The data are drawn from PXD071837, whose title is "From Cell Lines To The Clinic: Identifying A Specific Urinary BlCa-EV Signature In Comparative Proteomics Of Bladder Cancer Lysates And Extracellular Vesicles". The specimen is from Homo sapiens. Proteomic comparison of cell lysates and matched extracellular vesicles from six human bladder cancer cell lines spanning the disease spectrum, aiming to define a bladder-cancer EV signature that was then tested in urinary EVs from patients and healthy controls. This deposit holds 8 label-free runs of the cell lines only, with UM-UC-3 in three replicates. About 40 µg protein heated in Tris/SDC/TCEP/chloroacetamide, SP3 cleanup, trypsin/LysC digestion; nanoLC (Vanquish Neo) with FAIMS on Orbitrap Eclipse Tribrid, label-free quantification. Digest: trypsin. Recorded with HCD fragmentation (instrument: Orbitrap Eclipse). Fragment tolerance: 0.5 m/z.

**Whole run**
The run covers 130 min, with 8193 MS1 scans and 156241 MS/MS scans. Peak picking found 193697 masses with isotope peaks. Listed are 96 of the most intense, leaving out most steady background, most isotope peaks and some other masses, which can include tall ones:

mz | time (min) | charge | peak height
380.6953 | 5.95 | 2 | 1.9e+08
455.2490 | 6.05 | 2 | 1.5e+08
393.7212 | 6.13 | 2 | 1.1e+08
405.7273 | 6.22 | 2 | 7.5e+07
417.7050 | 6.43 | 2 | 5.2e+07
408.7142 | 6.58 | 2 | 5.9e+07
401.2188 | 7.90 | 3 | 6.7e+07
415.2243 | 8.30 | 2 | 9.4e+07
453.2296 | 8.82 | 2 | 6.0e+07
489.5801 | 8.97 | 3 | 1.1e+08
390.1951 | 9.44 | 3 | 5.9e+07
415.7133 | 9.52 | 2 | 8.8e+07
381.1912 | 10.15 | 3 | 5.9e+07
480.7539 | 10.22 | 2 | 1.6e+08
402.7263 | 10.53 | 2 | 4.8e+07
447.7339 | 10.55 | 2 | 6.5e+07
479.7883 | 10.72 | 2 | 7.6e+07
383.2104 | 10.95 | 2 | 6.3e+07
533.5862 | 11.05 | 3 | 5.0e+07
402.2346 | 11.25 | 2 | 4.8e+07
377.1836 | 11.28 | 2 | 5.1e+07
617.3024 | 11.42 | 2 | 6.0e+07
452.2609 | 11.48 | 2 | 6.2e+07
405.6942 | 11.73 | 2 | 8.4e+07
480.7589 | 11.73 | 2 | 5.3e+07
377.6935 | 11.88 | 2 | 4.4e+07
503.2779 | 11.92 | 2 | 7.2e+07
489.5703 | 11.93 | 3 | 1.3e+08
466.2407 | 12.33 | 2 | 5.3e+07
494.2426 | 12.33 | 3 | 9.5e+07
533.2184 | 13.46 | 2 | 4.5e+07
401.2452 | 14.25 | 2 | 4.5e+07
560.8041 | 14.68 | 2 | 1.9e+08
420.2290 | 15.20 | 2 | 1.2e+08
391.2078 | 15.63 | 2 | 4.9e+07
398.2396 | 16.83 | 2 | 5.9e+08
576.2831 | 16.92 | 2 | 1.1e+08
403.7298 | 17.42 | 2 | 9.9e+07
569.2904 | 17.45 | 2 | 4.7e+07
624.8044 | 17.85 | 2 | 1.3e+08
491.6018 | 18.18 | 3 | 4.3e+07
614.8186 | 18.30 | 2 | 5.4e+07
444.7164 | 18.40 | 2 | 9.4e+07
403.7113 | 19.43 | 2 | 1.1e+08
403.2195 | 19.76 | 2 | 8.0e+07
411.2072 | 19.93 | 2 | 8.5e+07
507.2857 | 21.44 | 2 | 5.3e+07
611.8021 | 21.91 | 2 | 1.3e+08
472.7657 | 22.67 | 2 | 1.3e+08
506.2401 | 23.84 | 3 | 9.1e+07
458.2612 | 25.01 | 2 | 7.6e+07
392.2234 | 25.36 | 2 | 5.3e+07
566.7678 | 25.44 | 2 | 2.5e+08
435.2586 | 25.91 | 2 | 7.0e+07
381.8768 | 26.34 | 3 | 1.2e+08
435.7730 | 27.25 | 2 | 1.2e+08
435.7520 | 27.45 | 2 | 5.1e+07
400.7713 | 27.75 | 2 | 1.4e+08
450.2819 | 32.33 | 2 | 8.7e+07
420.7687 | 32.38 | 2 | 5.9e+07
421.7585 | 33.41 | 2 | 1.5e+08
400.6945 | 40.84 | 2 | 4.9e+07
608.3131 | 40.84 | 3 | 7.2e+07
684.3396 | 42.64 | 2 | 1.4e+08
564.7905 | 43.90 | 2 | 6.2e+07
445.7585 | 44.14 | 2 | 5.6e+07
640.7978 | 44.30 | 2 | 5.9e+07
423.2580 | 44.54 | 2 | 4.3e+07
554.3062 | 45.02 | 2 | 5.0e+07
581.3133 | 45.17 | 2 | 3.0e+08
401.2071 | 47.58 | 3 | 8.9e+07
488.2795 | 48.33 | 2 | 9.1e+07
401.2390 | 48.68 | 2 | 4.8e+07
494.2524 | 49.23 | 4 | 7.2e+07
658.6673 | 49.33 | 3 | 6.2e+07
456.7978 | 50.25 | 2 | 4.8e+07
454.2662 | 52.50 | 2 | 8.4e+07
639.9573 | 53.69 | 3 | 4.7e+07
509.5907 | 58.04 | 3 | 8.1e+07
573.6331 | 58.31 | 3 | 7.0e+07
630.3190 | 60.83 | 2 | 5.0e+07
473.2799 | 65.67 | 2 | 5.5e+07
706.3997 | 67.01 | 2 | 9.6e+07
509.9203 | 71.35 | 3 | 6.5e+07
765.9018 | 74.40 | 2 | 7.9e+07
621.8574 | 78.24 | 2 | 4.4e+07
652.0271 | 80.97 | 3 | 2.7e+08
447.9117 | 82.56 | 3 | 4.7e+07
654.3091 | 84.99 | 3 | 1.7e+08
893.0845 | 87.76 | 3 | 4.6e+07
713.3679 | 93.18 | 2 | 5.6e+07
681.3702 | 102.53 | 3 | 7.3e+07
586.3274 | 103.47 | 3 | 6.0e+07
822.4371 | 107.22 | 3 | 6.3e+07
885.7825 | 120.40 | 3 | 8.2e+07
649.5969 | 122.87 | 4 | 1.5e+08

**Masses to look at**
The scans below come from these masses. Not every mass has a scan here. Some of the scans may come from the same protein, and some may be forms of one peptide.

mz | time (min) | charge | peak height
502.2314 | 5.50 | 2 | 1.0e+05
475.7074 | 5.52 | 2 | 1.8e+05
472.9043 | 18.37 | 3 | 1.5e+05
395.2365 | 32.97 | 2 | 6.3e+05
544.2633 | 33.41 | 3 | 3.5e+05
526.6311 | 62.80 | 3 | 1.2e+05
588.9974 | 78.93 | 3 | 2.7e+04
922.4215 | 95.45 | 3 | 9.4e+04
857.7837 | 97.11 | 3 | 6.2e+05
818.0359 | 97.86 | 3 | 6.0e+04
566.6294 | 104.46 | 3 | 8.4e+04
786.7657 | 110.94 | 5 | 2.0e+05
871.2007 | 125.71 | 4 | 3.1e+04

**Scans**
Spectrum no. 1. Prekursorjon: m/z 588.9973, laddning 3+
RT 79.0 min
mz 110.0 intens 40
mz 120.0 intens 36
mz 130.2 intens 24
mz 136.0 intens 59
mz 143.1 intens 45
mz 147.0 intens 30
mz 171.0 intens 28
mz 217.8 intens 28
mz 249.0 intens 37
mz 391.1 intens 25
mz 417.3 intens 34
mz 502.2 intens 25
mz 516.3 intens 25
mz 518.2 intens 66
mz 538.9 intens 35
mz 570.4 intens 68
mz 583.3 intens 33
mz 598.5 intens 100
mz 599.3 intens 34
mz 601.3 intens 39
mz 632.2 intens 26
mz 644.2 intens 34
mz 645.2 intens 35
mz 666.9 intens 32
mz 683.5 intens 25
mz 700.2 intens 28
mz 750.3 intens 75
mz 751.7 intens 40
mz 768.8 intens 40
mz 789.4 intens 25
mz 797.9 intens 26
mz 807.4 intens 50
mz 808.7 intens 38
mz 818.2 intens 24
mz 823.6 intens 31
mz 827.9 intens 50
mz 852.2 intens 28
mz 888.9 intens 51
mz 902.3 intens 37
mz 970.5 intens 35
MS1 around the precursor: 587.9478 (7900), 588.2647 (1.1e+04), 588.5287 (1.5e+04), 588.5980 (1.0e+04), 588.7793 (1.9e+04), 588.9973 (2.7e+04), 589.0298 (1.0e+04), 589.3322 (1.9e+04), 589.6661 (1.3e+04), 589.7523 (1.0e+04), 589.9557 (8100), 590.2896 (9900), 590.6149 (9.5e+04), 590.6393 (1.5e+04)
Fragment matches: nothing assigned
Interpretation: no peptide assigned

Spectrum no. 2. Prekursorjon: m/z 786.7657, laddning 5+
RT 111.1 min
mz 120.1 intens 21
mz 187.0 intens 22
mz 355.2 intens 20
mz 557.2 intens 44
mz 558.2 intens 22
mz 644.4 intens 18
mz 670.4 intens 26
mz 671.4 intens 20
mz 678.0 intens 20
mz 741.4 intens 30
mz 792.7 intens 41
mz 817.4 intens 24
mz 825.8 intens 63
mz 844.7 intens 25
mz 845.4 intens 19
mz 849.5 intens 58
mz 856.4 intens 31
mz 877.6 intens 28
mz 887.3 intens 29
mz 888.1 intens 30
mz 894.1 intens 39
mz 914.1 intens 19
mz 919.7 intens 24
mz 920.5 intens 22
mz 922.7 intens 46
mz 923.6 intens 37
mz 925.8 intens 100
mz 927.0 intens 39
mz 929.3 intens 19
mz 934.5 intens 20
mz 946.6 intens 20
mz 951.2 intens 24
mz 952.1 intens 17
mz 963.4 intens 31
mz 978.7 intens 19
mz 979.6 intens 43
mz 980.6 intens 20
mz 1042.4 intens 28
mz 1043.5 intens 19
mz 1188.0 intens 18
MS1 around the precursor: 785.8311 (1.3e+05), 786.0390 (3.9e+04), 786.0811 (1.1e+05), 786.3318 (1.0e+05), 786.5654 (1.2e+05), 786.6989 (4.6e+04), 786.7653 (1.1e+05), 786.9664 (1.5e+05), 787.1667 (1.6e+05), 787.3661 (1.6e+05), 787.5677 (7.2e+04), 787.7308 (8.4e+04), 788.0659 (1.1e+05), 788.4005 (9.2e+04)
Fragment matches: 644.4 = y11^2 | 877.6 = y15^2 | 1188.0 = y20^2 | 792.7 = y20^3 | 825.8 = y21^3 | 887.3 = y23^3 | 925.8 = y24^3 | 963.4 = y25^3 | 557.2 = b5 | 670.4 = b6 | 741.4 = b7 | 856.4 = b8 | 1042.4 = b10 | 120.1 = imm(F) | 558.2 = b5 13C | 1043.5 = b10 13C
Interpretation: SPC[Carbamidomethyl]IVLADADLDNAVEFAHHGVFYHQGQC[Carbamidomethyl]C[Carbamidomethyl]IAASR with an M+1 precursor
Certainty: likely, 75%
Competing matches: none of these, unlikely, 25%

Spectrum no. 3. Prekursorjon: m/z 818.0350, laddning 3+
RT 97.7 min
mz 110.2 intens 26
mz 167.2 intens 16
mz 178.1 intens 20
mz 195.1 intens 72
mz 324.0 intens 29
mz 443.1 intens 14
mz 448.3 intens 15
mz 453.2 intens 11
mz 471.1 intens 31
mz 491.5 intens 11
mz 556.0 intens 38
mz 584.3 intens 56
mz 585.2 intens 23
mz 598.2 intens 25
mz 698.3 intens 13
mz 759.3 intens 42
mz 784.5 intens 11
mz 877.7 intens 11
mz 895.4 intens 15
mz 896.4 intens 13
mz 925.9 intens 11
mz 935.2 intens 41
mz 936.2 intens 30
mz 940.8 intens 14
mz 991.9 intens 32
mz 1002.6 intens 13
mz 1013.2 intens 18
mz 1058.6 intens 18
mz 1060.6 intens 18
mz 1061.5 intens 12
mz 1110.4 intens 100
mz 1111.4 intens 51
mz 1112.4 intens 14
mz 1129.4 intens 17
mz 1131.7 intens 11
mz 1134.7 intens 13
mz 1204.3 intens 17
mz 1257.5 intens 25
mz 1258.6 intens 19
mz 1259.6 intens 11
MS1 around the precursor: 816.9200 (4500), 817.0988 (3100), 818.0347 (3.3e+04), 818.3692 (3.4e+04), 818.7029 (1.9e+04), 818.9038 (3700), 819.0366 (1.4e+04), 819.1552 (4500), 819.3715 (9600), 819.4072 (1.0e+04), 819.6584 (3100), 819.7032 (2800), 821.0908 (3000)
Fragment matches: 1013.2 = y8 | 1110.4 = y9 | 556.0 = y9^2 | 1257.5 = y10 | 935.2 = y15^2 | 991.9 = y16^2 | 1129.4 = y18^2 | 195.1 = b2 | 324.0 = b3 | 471.1 = b4 | 584.3 = b5 | 895.4 = b8 | 1058.6 = b9 | 598.2 = b10^2 | 925.9 = y15-H2O^2 | 453.2 = b4-H2O | 167.2 = a2 | 443.1 = a4 | 448.3 = b8^2 or b11^3 | 110.2 = imm(H) | 585.2 = b5 13C | 1111.4 = y9 13C | 1258.6 = y10 13C
Interpretation: GHEFIPTLYHFPTNC[Carbamidomethyl]EAC[Carbamidomethyl]MK
Certainty: probable, 90%

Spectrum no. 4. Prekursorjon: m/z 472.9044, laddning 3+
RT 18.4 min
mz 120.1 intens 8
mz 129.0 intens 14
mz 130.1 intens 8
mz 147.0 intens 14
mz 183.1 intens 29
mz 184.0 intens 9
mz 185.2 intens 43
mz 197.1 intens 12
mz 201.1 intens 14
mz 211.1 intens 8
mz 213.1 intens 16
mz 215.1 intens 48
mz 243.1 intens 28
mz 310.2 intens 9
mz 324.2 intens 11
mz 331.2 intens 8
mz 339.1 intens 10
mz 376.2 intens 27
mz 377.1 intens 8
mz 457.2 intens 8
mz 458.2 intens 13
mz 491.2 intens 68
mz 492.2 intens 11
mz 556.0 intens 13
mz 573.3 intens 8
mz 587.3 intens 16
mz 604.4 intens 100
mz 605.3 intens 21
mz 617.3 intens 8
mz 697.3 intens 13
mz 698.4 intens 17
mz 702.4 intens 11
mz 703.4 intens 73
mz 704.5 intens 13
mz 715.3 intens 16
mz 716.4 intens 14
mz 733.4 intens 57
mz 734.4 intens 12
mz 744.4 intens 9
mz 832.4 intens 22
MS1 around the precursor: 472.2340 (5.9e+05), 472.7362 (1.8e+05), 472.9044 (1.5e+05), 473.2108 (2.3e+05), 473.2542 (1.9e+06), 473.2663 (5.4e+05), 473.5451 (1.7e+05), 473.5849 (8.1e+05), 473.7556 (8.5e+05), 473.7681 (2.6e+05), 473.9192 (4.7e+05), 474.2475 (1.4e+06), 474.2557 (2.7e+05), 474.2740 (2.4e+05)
Fragment matches: 147.0 = y1 | 702.4 = y6 | 458.2 = b4 | 715.3 = b7 | 331.2 = a3 | 587.3 = y5 or y11^2
Interpretation: NEDVGAEDPSKKK
Certainty: likely, 75%
Competing matches: RSAEEEAADLPTK, unlikely, 10%; none of these, unlikely, 15%
More than one peptide fits the precursor and some of the fragments.

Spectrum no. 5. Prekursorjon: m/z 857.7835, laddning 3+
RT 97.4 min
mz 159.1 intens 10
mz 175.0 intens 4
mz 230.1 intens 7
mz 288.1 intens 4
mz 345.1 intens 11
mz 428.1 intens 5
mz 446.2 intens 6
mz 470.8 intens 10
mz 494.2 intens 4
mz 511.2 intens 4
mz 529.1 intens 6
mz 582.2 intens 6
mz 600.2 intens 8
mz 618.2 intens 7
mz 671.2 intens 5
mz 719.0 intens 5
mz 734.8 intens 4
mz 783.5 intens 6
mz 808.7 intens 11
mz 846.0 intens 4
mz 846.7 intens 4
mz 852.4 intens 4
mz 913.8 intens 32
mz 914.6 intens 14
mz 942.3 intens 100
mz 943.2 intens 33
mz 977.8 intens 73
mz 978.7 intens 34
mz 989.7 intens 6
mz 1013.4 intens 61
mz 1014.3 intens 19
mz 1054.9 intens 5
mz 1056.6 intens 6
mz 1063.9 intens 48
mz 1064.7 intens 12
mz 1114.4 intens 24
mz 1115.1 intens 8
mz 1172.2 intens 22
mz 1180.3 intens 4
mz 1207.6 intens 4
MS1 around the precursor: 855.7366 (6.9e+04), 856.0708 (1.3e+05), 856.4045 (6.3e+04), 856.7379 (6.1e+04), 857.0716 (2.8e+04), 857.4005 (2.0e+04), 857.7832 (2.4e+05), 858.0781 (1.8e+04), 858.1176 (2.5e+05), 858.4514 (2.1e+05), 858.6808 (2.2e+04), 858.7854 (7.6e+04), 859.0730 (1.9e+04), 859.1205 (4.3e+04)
Fragment matches: 175.0 = y1 | 288.1 = y2 | 1056.6 = y10 | 734.8 = y13^2 | 808.7 = y14^2 | 913.8 = y16^2 | 942.3 = y17^2 | 977.8 = y18^2 | 1013.4 = y19^2 | 1063.9 = y20^2 | 1114.4 = y21^2 | 1207.6 = y23^2 | 159.1 = b2 | 230.1 = b3 | 345.1 = b4 | 446.2 = b5 | 618.2 = b7 | 428.1 = b5-H2O | 600.2 = b7-H2O
Interpretation: TGADTTAAGPLFQQRPYPSPGAVLR
Certainty: confident, 99%

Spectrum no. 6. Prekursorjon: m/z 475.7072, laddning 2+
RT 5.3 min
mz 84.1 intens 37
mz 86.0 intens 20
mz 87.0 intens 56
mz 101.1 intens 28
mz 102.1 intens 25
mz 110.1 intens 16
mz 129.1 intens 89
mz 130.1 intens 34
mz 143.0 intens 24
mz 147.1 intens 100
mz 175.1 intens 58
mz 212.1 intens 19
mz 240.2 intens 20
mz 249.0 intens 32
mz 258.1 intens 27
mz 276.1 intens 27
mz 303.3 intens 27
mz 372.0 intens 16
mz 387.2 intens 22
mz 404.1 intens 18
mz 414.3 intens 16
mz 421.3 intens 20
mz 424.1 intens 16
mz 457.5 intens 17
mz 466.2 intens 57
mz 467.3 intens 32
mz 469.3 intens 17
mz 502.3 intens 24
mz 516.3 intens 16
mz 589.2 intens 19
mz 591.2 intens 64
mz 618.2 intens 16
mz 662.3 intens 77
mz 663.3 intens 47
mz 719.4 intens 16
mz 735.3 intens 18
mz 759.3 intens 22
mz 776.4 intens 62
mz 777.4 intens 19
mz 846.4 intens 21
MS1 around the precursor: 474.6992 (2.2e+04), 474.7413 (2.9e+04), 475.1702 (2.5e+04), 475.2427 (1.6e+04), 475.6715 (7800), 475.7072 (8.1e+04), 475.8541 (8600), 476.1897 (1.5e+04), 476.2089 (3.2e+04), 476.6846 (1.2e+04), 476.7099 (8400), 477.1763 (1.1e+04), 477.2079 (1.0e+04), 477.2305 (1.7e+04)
Fragment matches: 276.1 = y2 | 591.2 = y5 | 662.3 = y6 | 776.4 = y7 | 175.1 = b2 | 129.1 = y1-H2O | 258.1 = y2-H2O | 387.2 = y3-H2O | 759.3 = y7-NH3 | 846.4 = y8-NH3 | 147.1 = y1 or a2 | 466.2 = precursor-H2O^2 | 777.4 = y7 13C
Interpretation: SSNADAEEK
Certainty: confident, 99%

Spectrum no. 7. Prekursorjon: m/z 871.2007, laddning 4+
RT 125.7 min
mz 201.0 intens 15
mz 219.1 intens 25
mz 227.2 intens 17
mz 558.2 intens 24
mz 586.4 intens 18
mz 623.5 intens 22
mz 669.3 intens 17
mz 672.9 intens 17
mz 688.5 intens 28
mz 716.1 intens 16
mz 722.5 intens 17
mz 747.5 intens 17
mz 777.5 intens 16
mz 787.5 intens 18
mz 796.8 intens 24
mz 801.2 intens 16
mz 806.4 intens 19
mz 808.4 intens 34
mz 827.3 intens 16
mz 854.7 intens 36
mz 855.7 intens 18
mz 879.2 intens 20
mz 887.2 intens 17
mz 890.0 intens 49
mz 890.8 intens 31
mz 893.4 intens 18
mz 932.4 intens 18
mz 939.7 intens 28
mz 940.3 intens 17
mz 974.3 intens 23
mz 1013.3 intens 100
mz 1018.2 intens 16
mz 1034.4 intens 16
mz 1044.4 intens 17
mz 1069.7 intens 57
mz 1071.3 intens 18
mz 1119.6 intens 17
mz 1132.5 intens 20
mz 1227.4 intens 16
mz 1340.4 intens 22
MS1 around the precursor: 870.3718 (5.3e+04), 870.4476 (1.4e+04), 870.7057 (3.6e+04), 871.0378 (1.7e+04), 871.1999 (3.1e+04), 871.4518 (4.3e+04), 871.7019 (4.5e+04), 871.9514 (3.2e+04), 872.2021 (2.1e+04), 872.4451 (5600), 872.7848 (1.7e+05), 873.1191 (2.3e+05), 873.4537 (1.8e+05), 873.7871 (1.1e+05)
Fragment matches: 796.8 = y13^2 | 854.7 = y14^2 | 890.0 = y15^2 | 939.7 = y16^2 | 1013.3 = y17^2 | 1069.7 = y18^2 | 893.4 = y23^3 | 219.1 = b2 | 623.5 = b12^2 | 672.9 = b13^2 | 586.4 = y5-H2O | 201.0 = b2-H2O | 787.5 = b8-H2O | 879.2 = b17-H2O^2 | 777.5 = a8 | 1132.5 = b11 or b21^2
Interpretation: FAVSAESLPETLVIFVADMSRPWTVMESLQK
Certainty: probable, 90%

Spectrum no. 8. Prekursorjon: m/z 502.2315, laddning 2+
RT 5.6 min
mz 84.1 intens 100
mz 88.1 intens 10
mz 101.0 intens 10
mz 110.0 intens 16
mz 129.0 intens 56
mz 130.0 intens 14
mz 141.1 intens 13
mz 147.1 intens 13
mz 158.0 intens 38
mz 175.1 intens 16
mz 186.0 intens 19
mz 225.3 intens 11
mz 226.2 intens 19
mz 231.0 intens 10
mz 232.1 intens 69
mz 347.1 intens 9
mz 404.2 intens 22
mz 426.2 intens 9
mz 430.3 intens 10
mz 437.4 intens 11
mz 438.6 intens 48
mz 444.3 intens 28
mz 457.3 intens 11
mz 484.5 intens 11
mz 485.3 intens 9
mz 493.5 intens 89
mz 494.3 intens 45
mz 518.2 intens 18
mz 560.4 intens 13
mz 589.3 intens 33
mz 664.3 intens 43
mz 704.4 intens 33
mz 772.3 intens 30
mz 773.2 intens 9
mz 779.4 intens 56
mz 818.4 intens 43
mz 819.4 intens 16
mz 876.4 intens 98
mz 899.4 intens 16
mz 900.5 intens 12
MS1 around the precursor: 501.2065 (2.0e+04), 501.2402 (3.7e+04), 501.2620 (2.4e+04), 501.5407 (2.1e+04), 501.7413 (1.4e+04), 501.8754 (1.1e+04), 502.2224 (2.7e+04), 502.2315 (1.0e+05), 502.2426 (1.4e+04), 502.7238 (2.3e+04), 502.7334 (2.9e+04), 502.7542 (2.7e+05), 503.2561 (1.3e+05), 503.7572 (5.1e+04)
Fragment matches: 175.1 = y1 | 404.2 = y4 | 518.2 = y5 | 589.3 = y6 | 704.4 = y7 | 818.4 = y8 | 186.0 = b2 | 158.0 = a2 | 493.5 = precursor-H2O^2 | 819.4 = y8 13C
Interpretation: NANDANSAAR
Certainty: confident, 99%

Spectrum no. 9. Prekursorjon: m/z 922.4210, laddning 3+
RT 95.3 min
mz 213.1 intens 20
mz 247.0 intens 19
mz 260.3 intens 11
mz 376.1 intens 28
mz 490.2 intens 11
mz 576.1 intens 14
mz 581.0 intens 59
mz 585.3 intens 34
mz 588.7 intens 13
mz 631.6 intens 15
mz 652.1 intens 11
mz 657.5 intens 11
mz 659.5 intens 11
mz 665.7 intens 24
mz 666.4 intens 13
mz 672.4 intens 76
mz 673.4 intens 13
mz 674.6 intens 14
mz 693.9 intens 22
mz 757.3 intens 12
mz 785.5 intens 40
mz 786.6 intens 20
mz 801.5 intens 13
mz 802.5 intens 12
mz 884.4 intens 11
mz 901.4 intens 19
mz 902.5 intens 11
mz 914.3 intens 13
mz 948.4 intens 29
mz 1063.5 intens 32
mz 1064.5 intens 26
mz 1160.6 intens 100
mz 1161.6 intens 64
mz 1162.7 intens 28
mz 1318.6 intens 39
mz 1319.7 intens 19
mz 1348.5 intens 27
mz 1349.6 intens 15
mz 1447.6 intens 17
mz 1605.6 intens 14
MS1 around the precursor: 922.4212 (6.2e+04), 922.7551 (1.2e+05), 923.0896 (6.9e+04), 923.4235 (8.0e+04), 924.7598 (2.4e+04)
Fragment matches: 260.3 = y2 | 585.3 = y5 | 672.4 = y6 | 785.5 = y7 | 948.4 = y8 | 1063.5 = y9 | 1160.6 = y10 | 581.0 = y10^2 | 631.6 = y11^2 | 1318.6 = y12 | 247.0 = b2 | 376.1 = b3 | 901.4 = b8 | 588.7 = b10^2 | 1348.5 = b12 | 674.6 = b12^2 | 1447.6 = b13 | 1605.6 = b15 | 665.7 = b12-H2O^2 | 673.4 = y6 13C | 786.6 = y7 13C | 902.5 = b8 13C | 1064.5 = y9 13C | 1161.6 = y10 13C | 1319.7 = y12 13C | 1349.6 = b12 13C
Interpretation: MDETGMVHC[Carbamidomethyl]DTAVGTPDYISPEVLK
Certainty: confident, 99%

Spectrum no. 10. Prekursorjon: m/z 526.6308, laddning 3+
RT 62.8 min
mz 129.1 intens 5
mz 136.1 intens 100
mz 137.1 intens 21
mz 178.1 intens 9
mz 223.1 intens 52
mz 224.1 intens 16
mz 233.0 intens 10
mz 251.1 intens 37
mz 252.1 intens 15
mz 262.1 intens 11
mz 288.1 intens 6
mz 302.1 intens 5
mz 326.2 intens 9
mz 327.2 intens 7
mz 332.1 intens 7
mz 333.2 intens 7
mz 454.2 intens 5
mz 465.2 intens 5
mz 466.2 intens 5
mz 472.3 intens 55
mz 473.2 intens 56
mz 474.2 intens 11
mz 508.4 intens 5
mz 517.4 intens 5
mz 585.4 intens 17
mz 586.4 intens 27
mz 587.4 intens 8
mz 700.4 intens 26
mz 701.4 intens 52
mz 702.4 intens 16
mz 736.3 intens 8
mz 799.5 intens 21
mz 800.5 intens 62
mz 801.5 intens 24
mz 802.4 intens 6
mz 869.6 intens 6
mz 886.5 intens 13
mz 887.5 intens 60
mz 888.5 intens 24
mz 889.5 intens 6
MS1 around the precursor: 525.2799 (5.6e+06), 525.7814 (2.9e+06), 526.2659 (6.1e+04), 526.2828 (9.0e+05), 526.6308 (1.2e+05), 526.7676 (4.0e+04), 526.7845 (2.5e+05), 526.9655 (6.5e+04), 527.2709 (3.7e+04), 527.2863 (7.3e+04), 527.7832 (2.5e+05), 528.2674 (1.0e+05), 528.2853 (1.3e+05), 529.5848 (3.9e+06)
Fragment matches: 517.4 = y4 | 472.3 = b5 | 586.4 = b6 | 129.1 = y1-H2O | 454.2 = b5-H2O
Interpretation: ATVTVNTSDLGNKKK with an M+2 precursor
Certainty: possible, 60%
Competing matches: none of these, possible, 40%

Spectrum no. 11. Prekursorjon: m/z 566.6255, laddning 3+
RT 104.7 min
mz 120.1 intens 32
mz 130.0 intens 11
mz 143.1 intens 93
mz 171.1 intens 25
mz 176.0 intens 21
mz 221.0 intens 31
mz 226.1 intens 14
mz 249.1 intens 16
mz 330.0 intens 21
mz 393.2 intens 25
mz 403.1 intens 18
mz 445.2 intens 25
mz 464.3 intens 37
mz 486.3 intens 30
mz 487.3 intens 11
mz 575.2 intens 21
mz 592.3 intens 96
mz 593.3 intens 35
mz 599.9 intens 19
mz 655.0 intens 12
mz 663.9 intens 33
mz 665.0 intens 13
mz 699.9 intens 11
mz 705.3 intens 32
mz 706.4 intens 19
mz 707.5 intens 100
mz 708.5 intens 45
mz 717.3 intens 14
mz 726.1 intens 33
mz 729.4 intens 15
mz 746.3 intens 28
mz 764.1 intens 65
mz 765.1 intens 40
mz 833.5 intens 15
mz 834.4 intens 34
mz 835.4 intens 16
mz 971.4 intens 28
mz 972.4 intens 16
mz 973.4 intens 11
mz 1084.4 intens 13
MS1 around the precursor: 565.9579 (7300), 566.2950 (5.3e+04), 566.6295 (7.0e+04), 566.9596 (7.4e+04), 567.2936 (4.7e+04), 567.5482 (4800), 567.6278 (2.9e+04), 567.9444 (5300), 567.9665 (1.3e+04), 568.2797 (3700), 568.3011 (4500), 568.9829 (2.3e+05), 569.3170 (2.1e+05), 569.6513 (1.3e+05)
Fragment matches: 445.2 = y4 | 834.4 = y7 | 971.4 = y8 | 486.3 = y8^2 | 1084.4 = y9 | 663.9 = y11^2 | 707.5 = y12^2 | 764.1 = y13^2 | 171.1 = b2 | 130.0 = y1-NH3 | 143.1 = a2 | 835.4 = y7 13C | 972.4 = y8 13C
Interpretation: GLLSELLHNC[Carbamidomethyl]DGQLK with an M+1 precursor
Certainty: likely, 65%
Competing matches: GLLSELLHN[Deamidated]C[Carbamidomethyl]DGQLK, unlikely, 20%; none of these, unlikely, 15%

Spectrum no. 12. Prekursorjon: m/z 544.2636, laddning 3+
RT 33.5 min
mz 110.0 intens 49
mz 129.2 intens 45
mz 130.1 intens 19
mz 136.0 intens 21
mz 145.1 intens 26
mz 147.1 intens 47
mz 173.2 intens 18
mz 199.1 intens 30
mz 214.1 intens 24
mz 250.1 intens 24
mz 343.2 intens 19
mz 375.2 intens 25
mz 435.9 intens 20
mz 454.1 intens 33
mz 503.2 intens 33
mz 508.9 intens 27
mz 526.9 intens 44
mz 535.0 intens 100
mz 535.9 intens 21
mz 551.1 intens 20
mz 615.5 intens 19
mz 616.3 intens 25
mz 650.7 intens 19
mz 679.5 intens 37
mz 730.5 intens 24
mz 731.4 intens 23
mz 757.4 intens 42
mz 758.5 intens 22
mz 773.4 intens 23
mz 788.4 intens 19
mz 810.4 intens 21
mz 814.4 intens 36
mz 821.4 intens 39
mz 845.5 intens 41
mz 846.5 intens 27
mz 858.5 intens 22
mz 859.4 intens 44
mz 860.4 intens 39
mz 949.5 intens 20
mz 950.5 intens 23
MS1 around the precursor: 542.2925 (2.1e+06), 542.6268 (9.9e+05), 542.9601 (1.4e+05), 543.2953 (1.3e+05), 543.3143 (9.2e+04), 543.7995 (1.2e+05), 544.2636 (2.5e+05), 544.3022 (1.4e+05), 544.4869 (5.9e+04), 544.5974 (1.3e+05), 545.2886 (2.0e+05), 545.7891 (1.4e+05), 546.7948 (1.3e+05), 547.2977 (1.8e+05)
Fragment matches: 147.1 = y1 | 757.4 = y6 | 435.9 = y7^2 | 551.1 = y9^2 | 615.5 = y10^2 | 650.7 = y11^2 | 679.5 = y12^2 | 173.2 = b2 | 503.2 = b10^2 | 129.2 = y1-H2O | 145.1 = a2 | 110.0 = imm(H) | 758.5 = y6 13C
Interpretation: ATTGAEETLMHDQVK
Certainty: confident, 99%

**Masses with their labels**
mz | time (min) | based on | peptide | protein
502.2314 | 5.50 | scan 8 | NANDANSAAR | BIRC6
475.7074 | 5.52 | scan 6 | SSNADAEEK | PQBP1
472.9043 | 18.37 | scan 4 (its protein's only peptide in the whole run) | NEDVGAEDPSKKK (uncertain) | PITX2, if the peptide is right (rests on one peptide)
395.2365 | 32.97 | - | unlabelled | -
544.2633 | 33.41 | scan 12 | ATTGAEETLMHDQVK | BIRC6
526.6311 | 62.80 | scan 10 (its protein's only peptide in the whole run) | ATVTVNTSDLGNKKK with an M+2 precursor (uncertain) | ITPR1, if the peptide is right (rests on one peptide)
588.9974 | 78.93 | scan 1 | unlabelled | -
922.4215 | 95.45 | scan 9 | MDETGMVHC[Carbamidomethyl]DTAVGTPDYISPEVLK | ROCK2
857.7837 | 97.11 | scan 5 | TGADTTAAGPLFQQRPYPSPGAVLR | PQBP1
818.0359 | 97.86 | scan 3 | GHEFIPTLYHFPTNC[Carbamidomethyl]EAC[Carbamidomethyl]MK | ROCK2
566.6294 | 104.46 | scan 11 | GLLSELLHNC[Carbamidomethyl]DGQLK with an M+1 precursor (modification uncertain) | RFC3
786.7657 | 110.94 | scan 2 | SPC[Carbamidomethyl]IVLADADLDNAVEFAHHGVFYHQGQC[Carbamidomethyl]C[Carbamidomethyl]IAASR with an M+1 precursor (uncertain) | ALDH1A1, if the peptide is right
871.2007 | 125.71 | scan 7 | FAVSAESLPETLVIFVADMSRPWTVMESLQK | DYNC1LI2

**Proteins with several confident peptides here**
- Scans 3 and 9: 2 peptides of Rho-associated protein kinase 2 (ROCK2, O75116). These scans cover residues 239-263 and 1260-1279 of its 1388 residues.
- Scans 5 and 6: 2 peptides of Polyglutamine-binding protein 1 (PQBP1, O60828). These scans cover residues 94-102 and 229-253 of its 265 residues.
- Scans 8 and 12: 2 peptides of Dual E2 ubiquitin-conjugating enzyme/E3 ubiquitin-protein ligase BIRC6 (BIRC6, Q9NR09). These scans cover residues 4565-4574 and 4830-4844 of its 4857 residues.